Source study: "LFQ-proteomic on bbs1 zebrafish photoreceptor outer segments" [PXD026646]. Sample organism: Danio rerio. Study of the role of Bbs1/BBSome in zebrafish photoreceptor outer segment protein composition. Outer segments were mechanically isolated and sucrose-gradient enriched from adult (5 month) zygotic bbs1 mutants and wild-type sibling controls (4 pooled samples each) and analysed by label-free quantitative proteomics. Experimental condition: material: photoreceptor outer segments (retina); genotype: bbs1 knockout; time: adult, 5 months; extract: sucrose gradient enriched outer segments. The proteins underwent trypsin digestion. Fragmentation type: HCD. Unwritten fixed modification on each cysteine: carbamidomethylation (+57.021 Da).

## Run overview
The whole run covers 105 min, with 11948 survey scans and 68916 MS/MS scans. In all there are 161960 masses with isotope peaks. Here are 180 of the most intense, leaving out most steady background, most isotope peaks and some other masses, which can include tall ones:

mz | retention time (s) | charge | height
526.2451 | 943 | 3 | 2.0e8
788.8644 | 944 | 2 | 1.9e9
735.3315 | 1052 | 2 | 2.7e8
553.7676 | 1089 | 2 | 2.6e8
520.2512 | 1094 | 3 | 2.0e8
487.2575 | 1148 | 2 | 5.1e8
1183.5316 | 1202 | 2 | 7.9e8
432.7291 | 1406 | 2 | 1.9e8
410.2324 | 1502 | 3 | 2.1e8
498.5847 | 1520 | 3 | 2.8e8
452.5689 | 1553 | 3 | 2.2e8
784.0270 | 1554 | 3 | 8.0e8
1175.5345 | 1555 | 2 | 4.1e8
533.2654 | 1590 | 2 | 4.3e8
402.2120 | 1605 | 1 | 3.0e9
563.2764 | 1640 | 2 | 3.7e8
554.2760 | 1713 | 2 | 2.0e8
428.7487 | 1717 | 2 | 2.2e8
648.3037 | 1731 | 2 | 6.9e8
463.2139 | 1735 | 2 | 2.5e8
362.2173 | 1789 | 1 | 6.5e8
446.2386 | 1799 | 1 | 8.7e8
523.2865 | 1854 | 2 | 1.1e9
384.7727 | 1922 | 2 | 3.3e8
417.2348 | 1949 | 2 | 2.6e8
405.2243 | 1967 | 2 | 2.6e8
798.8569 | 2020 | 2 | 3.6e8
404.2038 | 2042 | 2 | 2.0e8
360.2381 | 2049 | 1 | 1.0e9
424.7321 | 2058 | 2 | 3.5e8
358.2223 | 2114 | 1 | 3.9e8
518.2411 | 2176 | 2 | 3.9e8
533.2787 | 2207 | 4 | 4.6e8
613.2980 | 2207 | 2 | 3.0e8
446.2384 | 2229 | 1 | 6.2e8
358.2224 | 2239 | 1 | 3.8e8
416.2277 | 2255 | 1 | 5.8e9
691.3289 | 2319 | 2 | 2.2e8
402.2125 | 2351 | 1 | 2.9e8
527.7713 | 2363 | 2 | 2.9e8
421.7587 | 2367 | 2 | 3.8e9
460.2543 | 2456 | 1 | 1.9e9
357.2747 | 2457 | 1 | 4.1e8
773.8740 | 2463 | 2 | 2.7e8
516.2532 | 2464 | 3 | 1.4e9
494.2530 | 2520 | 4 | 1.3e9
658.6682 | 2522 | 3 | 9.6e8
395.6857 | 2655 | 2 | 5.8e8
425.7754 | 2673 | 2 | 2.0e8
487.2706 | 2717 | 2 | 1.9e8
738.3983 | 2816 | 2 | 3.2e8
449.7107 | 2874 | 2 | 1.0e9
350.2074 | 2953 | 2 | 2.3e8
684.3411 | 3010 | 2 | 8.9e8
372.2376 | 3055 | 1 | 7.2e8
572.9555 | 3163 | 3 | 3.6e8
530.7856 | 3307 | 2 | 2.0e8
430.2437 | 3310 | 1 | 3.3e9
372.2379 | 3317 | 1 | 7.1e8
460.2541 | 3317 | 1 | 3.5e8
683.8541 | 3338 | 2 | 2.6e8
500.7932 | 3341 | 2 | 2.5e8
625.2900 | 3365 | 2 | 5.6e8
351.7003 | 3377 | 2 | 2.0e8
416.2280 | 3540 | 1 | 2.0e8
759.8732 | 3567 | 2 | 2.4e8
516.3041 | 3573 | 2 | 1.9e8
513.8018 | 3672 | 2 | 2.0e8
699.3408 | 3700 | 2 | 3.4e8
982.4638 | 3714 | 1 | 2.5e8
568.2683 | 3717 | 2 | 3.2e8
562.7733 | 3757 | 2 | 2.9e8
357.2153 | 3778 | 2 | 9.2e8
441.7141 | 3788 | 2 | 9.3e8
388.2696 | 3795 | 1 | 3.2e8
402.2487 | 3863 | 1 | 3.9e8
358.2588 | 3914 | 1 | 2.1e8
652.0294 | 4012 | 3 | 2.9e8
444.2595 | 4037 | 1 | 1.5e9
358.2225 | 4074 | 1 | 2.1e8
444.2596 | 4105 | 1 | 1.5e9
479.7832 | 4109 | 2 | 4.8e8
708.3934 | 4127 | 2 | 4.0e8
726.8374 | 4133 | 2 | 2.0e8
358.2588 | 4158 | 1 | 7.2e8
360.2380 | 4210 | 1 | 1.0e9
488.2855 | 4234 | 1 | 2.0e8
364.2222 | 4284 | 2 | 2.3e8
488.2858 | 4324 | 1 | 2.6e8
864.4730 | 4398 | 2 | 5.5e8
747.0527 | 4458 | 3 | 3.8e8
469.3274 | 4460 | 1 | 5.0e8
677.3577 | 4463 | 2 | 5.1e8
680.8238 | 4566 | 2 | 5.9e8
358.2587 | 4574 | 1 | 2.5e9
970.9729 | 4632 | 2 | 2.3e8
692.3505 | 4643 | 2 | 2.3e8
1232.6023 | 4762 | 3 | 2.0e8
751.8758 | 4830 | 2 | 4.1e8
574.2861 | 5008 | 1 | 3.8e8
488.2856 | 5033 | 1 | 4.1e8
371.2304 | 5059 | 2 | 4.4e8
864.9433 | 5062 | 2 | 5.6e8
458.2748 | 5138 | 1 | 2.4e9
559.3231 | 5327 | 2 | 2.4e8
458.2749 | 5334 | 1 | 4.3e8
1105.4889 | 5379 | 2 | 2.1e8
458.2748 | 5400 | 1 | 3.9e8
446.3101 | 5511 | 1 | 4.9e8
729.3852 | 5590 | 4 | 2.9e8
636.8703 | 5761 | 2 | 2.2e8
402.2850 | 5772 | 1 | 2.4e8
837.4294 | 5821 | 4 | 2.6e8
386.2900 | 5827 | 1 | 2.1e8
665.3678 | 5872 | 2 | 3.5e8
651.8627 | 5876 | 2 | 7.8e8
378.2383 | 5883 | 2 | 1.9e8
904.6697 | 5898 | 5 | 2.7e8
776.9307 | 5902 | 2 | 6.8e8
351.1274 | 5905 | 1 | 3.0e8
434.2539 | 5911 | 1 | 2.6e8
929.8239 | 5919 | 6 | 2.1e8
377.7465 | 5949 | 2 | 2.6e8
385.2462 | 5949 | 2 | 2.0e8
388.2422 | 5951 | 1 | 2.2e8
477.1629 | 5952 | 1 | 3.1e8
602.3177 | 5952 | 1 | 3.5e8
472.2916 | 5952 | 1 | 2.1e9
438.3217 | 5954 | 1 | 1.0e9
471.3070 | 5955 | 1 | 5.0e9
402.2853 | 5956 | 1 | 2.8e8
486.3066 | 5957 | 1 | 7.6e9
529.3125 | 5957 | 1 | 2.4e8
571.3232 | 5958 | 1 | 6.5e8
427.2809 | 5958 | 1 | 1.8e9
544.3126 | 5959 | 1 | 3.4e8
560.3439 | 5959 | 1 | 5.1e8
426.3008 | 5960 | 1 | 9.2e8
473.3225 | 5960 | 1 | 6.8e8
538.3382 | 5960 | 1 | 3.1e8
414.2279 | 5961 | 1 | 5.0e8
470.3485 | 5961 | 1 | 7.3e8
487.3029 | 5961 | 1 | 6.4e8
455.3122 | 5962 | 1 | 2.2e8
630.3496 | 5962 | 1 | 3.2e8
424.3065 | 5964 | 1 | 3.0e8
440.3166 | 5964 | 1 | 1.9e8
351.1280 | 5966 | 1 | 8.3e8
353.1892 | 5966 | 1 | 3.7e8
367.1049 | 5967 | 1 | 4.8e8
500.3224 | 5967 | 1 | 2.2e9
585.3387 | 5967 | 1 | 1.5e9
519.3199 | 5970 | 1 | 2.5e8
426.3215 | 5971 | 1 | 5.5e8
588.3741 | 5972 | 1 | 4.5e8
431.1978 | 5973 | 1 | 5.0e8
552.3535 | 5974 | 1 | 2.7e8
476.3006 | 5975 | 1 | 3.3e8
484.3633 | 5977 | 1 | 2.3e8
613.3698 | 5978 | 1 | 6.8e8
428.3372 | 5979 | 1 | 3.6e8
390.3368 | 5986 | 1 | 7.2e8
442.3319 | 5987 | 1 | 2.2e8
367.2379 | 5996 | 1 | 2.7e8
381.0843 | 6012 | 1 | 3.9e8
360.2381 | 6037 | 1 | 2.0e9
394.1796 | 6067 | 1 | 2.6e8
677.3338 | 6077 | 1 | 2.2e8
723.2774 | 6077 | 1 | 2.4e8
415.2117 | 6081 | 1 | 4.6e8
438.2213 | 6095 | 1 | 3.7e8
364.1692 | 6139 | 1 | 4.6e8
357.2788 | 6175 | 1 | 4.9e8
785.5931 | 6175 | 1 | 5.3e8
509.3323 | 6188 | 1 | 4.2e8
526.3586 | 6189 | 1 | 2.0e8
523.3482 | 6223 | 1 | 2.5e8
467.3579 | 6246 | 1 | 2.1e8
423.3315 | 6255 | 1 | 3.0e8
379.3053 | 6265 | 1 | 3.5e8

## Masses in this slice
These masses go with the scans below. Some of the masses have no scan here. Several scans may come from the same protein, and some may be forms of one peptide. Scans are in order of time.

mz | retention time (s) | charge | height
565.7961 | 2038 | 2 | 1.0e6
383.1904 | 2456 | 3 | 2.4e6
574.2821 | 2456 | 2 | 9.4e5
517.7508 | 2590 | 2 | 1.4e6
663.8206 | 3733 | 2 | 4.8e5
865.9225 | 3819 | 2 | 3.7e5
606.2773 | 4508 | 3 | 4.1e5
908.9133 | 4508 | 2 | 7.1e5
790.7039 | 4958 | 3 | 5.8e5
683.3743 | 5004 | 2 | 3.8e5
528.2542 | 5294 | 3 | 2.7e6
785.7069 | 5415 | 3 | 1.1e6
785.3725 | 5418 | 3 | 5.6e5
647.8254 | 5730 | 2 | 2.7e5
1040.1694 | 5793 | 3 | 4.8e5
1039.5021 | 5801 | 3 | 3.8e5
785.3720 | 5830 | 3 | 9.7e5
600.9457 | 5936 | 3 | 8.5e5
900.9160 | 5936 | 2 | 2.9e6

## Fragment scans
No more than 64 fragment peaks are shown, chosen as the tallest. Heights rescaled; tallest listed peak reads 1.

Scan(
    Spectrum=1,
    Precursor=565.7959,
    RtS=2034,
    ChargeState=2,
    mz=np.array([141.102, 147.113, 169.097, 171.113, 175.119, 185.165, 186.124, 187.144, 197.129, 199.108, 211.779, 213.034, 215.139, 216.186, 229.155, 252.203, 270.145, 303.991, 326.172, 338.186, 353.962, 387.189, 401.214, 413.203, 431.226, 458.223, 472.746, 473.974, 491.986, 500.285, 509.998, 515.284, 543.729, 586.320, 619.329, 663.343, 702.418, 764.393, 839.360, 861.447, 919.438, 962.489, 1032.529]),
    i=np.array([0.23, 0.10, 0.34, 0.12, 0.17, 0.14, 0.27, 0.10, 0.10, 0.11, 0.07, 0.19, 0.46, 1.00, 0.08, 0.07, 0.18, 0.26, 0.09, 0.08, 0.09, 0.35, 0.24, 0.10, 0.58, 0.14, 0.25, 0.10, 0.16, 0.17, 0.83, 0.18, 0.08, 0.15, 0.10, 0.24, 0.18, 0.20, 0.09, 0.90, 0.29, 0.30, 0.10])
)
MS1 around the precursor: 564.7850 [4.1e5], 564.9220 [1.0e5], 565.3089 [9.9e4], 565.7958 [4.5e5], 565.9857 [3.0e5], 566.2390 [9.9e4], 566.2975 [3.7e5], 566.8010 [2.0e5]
Best hit: APTPTYVPER
Estimated confidence: near certain
Competing matches: nothing close
Ions assigned: 141.102: a2, 169.097: b2, 175.119: y1, 270.145: b3, 326.172: int. VPE, 401.214: y3, 431.226: y7^2+, 472.746: y8-H2O^2+, 500.285: y4, 663.343: y5, 764.393: y6, 861.447: y7, 962.489: y8

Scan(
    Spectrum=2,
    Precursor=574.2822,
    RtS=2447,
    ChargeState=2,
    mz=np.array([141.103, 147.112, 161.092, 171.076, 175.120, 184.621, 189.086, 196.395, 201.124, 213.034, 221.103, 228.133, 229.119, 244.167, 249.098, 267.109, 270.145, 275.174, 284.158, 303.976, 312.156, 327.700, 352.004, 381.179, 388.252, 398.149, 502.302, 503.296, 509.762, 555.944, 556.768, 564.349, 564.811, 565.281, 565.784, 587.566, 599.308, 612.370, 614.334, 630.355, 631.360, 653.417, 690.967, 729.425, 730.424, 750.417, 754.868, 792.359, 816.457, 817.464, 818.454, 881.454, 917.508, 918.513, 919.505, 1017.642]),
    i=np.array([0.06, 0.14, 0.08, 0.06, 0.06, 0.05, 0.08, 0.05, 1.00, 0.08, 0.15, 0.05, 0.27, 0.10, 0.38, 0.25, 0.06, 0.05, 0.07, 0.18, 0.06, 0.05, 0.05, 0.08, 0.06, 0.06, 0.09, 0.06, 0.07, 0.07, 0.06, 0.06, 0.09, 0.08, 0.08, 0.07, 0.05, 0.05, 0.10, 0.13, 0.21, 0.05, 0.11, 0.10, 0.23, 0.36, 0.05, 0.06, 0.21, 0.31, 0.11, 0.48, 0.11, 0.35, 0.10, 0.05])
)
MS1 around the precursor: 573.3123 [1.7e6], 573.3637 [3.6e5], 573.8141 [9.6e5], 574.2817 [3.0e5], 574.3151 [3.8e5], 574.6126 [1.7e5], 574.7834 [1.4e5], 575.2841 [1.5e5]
Best hit: EHMGEILYR
Estimated confidence: near certain
Competing matches: nothing close
Ions assigned: 175.120: y1, 249.098: b2-H2O, 267.109: b2, 398.149: b3, 509.762: y8^2+, 564.349: y4, 565.281: prec-H2O^2+, 565.784: prec-H2O^2+ isotope, 750.417: y6, 881.454: y7

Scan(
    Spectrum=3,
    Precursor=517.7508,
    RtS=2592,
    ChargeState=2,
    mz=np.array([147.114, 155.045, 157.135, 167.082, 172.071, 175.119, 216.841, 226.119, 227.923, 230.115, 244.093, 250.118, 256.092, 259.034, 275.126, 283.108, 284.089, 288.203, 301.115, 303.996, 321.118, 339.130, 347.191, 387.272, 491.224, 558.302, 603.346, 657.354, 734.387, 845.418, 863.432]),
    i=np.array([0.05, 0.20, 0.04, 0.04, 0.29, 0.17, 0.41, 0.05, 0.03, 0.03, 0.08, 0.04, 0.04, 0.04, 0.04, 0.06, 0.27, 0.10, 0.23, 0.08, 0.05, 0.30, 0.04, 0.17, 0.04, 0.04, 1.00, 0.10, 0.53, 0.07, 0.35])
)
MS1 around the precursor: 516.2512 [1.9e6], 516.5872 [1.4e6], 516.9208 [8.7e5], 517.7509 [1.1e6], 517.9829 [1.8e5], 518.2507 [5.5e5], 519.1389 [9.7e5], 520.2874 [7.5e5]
Best hit: GNEMSEVLR
Estimated confidence: near certain
Competing matches: nothing close
Ions assigned: 155.045: b2-NH3, 172.071: b2, 175.119: y1, 244.093: int. NE, 284.089: b3-NH3, 288.203: y2, 301.115: b3, 387.272: y3, 603.346: y5, 734.387: y6, 845.418: y7-H2O, 863.432: y7

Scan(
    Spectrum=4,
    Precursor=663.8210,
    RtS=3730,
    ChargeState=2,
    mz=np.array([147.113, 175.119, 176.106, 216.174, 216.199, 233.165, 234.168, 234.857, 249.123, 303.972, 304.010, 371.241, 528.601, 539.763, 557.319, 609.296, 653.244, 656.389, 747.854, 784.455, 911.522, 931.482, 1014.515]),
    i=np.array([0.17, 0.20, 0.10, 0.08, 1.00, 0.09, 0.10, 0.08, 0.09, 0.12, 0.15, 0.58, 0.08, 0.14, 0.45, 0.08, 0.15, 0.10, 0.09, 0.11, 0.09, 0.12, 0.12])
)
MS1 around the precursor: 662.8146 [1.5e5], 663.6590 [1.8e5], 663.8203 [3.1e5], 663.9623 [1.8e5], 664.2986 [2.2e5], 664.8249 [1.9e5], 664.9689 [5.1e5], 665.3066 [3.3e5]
Best hit: FTM[Oxidation]M[Oxidation]QVWPVR
Estimated confidence: near certain
Competing matches: nothing close
Ions assigned: 175.119: y1, 249.123: b2, 371.241: y3, 539.763: y8^2+, 557.319: y4, 653.244: b5-H2O, 656.389: y5, 931.482: y7, 1014.515: y8-CH4SO

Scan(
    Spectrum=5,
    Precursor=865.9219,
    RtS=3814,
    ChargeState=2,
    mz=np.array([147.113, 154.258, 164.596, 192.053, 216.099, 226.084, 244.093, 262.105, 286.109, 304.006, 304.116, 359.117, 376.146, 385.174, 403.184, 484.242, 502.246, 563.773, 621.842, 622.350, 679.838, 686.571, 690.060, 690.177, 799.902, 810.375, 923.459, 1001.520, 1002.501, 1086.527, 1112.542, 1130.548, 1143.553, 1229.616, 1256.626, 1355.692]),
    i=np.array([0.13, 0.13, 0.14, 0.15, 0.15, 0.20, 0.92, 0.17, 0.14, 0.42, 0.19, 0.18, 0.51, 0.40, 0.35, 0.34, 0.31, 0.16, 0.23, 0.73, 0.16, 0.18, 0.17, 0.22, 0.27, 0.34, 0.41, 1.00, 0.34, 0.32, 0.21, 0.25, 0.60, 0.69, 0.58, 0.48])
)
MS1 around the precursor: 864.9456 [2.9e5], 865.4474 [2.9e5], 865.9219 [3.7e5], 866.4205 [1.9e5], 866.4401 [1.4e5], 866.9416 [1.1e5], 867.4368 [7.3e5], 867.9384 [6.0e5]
Best hit: VGSHVTGGDIYGLVNEN
Estimated confidence: near certain
Competing matches: nothing close
Ions assigned: 216.099: int. TGG, 244.093: y2-H2O, 262.105: y2, 359.117: y3-NH3, 376.146: y3, 799.902: b16^2+, 810.375: b9, 923.459: b10, 1086.527: b11, 1143.553: b12, 1256.626: b13, 1355.692: b14

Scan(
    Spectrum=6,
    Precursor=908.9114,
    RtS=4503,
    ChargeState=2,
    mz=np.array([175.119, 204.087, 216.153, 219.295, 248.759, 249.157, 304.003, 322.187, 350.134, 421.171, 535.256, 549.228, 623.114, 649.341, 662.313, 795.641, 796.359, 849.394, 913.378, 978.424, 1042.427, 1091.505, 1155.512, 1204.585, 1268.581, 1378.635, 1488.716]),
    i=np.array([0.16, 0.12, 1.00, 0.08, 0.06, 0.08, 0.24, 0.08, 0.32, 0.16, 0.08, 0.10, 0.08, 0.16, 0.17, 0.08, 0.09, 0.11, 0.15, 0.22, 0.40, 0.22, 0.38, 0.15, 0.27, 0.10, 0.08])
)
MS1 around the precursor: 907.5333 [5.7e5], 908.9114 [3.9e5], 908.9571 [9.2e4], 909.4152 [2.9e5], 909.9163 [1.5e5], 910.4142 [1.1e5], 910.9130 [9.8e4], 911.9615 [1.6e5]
Best hit: ADYAQLLEDM[Oxidation]QNSFR
Estimated confidence: near certain
Competing matches: nothing close
Ions assigned: 175.119: y1, 322.187: y2, 350.134: b3, 421.171: b4, 549.228: b5, 662.313: b6, 913.378: y7, 978.424: y8-CH4SO, 1042.427: y8, 1091.505: y9-CH4SO, 1155.512: y9, 1268.581: y10, 1378.635: y11-H2O

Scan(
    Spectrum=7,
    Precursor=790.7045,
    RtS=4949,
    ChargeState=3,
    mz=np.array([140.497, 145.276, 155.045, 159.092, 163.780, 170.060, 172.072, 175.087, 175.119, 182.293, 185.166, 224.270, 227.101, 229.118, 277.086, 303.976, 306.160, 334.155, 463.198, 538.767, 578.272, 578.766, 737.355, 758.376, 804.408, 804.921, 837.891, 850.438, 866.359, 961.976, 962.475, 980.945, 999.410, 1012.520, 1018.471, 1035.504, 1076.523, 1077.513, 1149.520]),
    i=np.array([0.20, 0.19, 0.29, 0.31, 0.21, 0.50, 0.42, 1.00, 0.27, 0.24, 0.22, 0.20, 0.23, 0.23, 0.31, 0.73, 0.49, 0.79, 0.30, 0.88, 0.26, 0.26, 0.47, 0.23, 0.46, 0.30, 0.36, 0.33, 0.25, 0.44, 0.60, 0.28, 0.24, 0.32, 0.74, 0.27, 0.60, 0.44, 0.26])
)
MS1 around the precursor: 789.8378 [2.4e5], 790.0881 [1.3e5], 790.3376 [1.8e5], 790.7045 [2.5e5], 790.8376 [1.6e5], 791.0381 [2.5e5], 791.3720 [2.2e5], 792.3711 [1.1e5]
Best hit: GNEM[Oxidation]SEVLRDFPELTM[Oxidation]EVGGK
Estimated confidence: very likely
Competing matches: nothing close
Ions assigned: 155.045: b2-NH3, 172.072: b2, 538.767: y10^2+, 737.355: y7, 804.408: y14^2+, 850.438: y8, 961.976: y17^2+, 962.475: y17^2+ isotope, 1035.504: y18^2+, 1076.523: y10

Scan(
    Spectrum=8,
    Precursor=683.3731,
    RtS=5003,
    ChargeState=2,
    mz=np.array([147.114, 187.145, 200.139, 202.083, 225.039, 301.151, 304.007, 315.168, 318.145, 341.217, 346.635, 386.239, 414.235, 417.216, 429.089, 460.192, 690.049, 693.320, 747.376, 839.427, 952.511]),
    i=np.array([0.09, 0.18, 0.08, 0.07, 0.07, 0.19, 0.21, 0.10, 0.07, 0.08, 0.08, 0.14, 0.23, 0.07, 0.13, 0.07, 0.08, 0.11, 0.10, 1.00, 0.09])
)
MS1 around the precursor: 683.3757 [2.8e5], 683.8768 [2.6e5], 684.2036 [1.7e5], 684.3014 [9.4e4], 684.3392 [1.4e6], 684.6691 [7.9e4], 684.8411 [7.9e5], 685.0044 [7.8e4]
Best hit: VSNLIPGVYEFK
Estimated confidence: likely
Competing matches: nothing close
Ions assigned: 147.114: y1, 202.083: int. SN, 301.151: b3, 315.168: int. SNL, 341.217: int. NLI, 386.239: a4, 414.235: b4, 417.216: int. PGVY, 693.320: int. PGVYEF, 839.427: y7, 952.511: y8

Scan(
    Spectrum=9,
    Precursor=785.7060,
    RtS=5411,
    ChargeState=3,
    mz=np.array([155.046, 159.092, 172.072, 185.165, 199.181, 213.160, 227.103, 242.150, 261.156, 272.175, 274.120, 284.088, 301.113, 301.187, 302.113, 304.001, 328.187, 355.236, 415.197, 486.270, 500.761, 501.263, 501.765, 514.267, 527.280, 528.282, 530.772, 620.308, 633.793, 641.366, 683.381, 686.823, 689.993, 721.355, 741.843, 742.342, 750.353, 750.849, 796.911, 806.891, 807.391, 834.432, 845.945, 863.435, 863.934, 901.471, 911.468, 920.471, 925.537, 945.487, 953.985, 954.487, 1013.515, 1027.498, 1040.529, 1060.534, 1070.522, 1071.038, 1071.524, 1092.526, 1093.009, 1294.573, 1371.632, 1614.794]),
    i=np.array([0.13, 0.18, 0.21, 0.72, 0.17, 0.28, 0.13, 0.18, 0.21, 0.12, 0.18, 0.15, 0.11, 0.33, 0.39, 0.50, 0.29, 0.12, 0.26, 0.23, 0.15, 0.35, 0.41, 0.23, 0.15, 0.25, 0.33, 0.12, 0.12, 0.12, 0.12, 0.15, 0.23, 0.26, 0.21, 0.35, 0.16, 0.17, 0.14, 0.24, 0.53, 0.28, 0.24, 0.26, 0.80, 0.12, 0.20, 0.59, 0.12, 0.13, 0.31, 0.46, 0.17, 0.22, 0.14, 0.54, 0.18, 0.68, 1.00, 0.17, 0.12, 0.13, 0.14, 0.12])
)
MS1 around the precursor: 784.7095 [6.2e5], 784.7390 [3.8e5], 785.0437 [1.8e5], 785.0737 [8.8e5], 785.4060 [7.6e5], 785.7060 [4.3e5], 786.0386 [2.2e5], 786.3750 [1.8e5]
Best hit: GNEM[Oxidation]SEVLRDFPELTMEVGGK isolated at M+1
Estimated confidence: very likely
Competing matches: nothing close
Ions assigned: 155.046: b2-NH3, 172.072: b2, 261.156: y3, 284.088: b3-NH3, 301.113: b3, 530.772: y10^2+, 620.308: y6, 721.355: y7, 834.432: y8, 845.945: y15^2+, 901.471: y16-H2O^2+, 953.985: y17^2+, 954.487: y17^2+ isotope, 1027.498: y18^2+, 1060.534: y10, 1294.573: b11

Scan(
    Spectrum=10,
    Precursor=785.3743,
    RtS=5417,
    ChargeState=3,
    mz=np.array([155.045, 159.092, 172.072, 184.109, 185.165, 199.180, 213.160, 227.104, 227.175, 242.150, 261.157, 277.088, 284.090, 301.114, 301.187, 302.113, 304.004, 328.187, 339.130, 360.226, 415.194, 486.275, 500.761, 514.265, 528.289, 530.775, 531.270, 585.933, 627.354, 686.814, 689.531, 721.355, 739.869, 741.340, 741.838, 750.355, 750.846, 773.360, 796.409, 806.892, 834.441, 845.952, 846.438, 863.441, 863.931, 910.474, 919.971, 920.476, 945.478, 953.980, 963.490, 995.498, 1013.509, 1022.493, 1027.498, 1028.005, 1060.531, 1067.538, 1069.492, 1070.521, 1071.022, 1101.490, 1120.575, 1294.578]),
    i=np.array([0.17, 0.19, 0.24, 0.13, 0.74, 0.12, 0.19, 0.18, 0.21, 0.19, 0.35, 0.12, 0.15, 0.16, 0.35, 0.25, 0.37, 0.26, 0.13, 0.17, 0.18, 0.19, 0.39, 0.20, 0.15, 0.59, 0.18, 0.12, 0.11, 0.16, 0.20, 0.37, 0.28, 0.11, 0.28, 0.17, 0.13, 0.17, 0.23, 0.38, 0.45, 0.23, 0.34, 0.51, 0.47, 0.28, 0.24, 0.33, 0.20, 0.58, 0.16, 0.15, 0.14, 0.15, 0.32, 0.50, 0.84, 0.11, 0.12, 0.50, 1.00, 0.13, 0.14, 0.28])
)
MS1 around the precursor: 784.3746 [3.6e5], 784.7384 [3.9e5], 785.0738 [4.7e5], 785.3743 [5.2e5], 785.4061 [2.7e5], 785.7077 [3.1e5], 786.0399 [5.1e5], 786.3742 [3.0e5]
Against scan 7, this peptide measures about 15.99 Da lighter. Recurring here: scan 7's b2. Moved by the same mass, divided by the ion's charge: that scan's y7 to 721.355, y8 to 834.441, y10 to 1060.531, y10^2+ to 530.775, y14^2+ to 796.409.
Best hit: GNEM[Oxidation]SEVLRDFPELTMEVGGK
Estimated confidence: near certain
Competing matches: nothing close
Ions assigned: 155.045: b2-NH3, 172.072: b2, 261.157: y3, 284.090: b3-NH3, 301.114: b3, 360.226: y4, 530.775: y10^2+, 721.355: y7, 739.869: y13^2+, 796.409: y14^2+, 834.441: y8, 845.952: y15^2+, 910.474: y16^2+, 945.478: y9-H2O, 953.980: y17^2+, 963.490: y9, 995.498: y18-CH4SO^2+, 1027.498: y18^2+, 1028.005: y18^2+ isotope, 1060.531: y10, 1294.578: b11
Apparently also in the isolation window: LVDWILIQCGDDLQRPEPGK, charge 3, m/z 784.74; its peaks: 213.160: b2, 301.187: y3, 328.187: b3, 514.265: b4, 627.354: b5

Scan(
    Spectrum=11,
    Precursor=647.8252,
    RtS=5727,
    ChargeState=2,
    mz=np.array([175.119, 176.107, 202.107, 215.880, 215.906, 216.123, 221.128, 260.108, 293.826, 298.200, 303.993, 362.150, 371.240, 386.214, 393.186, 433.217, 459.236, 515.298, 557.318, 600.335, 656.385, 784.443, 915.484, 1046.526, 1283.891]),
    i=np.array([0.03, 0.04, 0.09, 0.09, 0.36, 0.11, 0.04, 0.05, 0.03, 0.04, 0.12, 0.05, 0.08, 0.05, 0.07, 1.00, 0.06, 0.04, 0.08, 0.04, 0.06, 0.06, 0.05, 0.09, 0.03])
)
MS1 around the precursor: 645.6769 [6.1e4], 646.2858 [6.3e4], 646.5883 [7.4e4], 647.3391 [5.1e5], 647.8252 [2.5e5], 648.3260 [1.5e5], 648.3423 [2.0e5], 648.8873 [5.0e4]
Against scan 4, this peptide measures about 31.99 Da lighter. Shared peaks include scan 4's y1, y3, y4 and y5.
Best hit: FTMMQVWPVR
Estimated confidence: near certain
Competing matches: nothing close
Ions assigned: 175.119: y1, 221.128: a2, 362.150: b3-H2O, 371.240: y3, 557.318: y4, 656.385: y5, 784.443: y6, 915.484: y7, 1046.526: y8

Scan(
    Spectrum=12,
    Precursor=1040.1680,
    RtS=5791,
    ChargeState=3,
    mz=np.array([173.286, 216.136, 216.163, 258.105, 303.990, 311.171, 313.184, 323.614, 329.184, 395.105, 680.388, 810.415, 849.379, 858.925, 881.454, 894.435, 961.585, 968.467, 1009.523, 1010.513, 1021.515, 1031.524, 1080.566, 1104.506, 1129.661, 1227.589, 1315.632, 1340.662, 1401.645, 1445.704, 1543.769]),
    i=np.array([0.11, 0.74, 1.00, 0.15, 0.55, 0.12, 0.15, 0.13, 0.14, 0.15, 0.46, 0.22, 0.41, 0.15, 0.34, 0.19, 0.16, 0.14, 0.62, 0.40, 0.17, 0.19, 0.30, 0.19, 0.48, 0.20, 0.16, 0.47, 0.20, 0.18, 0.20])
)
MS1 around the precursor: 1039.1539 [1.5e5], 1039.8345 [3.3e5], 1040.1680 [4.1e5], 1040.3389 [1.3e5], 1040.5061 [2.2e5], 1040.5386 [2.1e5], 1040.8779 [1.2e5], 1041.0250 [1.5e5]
Best hit: ESQFGYVHGVSGPVVTASSM[Oxidation]AGAAMYELVR isolated at M+2
Estimated confidence: very likely
Competing matches: nothing close
Ions assigned: 810.415: y6, 881.454: y7, 1009.523: y9, 1080.566: y10, 1104.506: b10, 1227.589: y11, 1401.645: y13, 1543.769: b15

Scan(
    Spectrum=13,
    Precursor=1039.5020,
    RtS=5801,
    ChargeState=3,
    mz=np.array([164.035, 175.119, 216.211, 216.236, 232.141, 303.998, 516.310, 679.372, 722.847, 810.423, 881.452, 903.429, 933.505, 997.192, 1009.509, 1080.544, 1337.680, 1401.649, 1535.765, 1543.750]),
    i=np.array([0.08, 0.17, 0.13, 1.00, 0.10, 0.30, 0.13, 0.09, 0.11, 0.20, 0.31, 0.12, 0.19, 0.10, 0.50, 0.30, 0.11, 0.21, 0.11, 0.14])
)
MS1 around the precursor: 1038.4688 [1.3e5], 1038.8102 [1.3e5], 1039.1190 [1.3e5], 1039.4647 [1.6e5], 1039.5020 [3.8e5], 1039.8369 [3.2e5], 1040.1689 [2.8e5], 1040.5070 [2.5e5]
Best hit: ESQFGYVHGVSGPVVTASSM[Oxidation]AGAAMYELVR
Estimated confidence: very likely
Competing matches: nothing close
Ions assigned: 175.119: y1, 516.310: y4, 679.372: y5, 722.847: b14^2+, 810.423: y6, 881.452: y7, 1009.509: y9, 1080.544: y10, 1401.649: y13, 1543.750: b15

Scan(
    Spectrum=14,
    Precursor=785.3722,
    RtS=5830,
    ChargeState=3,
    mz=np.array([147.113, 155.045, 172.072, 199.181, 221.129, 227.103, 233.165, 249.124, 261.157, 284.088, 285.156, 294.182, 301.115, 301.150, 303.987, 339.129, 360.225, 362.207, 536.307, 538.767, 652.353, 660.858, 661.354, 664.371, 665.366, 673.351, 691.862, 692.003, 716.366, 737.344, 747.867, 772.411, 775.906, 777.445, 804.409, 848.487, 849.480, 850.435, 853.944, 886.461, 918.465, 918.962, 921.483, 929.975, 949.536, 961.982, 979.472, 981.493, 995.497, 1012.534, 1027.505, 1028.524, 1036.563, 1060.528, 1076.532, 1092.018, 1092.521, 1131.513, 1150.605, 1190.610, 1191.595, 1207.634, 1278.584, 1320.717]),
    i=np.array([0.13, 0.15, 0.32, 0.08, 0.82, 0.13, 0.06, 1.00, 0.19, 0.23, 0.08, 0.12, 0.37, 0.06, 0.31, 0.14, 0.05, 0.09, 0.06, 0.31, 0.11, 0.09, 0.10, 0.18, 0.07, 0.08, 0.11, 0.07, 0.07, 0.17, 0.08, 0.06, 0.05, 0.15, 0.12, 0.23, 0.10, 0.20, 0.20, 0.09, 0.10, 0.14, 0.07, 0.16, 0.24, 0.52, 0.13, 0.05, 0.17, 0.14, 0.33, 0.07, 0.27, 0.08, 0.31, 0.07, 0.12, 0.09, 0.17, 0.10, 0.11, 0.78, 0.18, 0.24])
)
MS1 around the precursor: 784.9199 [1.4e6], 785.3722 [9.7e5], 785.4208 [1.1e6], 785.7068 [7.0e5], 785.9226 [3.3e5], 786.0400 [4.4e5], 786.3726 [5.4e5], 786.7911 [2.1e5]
The same precursor as scan 10, but 7 min later. A modification may sit on another residue here, which would move the fragments between the two sites. The peaks in common include that scan's b2, b3, y3, y4 and y18^2+.
Best hit: GNEMSEVLRDFPELTM[Oxidation]EVGGK
Estimated confidence: near certain
Competing matches: nothing close
Ions assigned: 147.113: y1, 155.045: b2-NH3, 172.072: b2, 261.157: y3, 284.088: b3-NH3, 301.115: b3, 360.225: y4, 538.767: y10^2+, 673.351: y7-CH4SO, 737.344: y7, 747.867: y13^2+, 772.411: y14-CH4SO^2+, 804.409: y14^2+, 850.435: y8, 853.944: y15^2+, 886.461: y16-CH4SO^2+, 918.465: y16^2+, 918.962: y16^2+ isotope, 961.982: y17^2+, 979.472: y9, 995.497: y18-CH4SO^2+, 1012.534: y10-CH4SO, 1027.505: y18^2+, 1076.532: y10, 1092.018: y19^2+, 1092.521: y19^2+ isotope, 1131.513: b10, 1278.584: b11

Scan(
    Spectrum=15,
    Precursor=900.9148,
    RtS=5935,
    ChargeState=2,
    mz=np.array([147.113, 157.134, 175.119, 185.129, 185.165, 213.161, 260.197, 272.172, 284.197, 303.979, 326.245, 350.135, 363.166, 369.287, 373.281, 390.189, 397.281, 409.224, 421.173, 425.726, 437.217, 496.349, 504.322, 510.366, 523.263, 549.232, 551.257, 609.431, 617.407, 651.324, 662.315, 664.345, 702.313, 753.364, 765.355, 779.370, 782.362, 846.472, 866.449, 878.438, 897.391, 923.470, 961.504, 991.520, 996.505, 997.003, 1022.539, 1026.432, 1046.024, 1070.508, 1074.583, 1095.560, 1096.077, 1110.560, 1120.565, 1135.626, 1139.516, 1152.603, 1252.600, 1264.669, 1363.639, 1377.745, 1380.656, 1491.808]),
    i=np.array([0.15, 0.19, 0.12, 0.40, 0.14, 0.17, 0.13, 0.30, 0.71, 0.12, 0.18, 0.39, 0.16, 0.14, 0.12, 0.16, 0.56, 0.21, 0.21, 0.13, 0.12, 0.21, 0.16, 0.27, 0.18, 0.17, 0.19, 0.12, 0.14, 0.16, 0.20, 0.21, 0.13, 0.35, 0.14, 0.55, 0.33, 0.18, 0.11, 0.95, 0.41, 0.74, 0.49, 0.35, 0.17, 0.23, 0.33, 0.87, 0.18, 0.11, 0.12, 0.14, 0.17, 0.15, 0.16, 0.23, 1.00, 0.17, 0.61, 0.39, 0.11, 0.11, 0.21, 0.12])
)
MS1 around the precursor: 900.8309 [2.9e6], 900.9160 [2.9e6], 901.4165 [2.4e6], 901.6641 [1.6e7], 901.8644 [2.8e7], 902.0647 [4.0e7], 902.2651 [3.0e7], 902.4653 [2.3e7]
Against scan 6, this peptide measures about 15.99 Da lighter. Shared peaks include scan 6's b3, b4, b5, b6 and y1. Moved by the same mass: that scan's y7 to 897.391, y8 to 1026.432, y9 to 1139.516, y10 to 1252.600.
Best hit: ADYAQLLEDMQNSFR
Estimated confidence: near certain
Competing matches: nothing close
Ions assigned: 175.119: y1, 350.135: b3, 363.166: int. YAQ, 409.224: y3, 421.173: b4, 523.263: y4, 549.232: b5, 651.324: y5, 662.315: b6, 782.362: y6, 897.391: y7, 1026.432: y8, 1139.516: y9, 1252.600: y10, 1363.639: y11-NH3, 1380.656: y11

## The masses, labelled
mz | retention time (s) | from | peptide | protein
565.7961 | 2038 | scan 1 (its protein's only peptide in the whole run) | APTPTYVPER | ankrd33ba (rests on one peptide)
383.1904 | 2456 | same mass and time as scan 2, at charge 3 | EHMGEILYR | atp6v1aa
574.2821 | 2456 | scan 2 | EHMGEILYR | atp6v1aa
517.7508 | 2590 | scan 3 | GNEMSEVLR | atp6v1aa
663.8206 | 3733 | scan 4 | FTM[Oxidation]M[Oxidation]QVWPVR | a variant or close relative of atp6v1aa
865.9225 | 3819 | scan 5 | VGSHVTGGDIYGLVNEN | atp6v1aa
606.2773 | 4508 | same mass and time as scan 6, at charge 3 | ADYAQLLEDM[Oxidation]QNSFR | atp6v1aa
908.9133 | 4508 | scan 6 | ADYAQLLEDM[Oxidation]QNSFR | atp6v1aa
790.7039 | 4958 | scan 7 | GNEM[Oxidation]SEVLRDFPELTM[Oxidation]EVGGK | atp6v1aa
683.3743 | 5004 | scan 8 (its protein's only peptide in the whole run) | VSNLIPGVYEFK (uncertain) | spint1b, if the peptide is right (rests on one peptide)
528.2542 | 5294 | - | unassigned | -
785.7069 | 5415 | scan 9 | GNEM[Oxidation]SEVLRDFPELTMEVGGK isolated at M+1 | atp6v1aa
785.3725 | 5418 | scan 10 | GNEM[Oxidation]SEVLRDFPELTMEVGGK | atp6v1aa
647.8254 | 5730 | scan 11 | FTMMQVWPVR | a variant or close relative of atp6v1aa
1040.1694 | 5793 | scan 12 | ESQFGYVHGVSGPVVTASSM[Oxidation]AGAAMYELVR isolated at M+2 | atp6v1aa
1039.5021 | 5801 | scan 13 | ESQFGYVHGVSGPVVTASSM[Oxidation]AGAAMYELVR | atp6v1aa
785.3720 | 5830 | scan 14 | GNEMSEVLRDFPELTM[Oxidation]EVGGK | atp6v1aa
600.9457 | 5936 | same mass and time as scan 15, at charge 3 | ADYAQLLEDMQNSFR | atp6v1aa
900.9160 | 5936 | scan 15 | ADYAQLLEDMQNSFR | atp6v1aa

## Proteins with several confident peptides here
- Scans 2, 3, 4, 5, 6, 7, 9, 10, 11, 12, 13, 14 and 15: 7 peptides of H(+)-transporting two-sector ATPase (atp6v1aa, Q7SY46) or of its close relatives.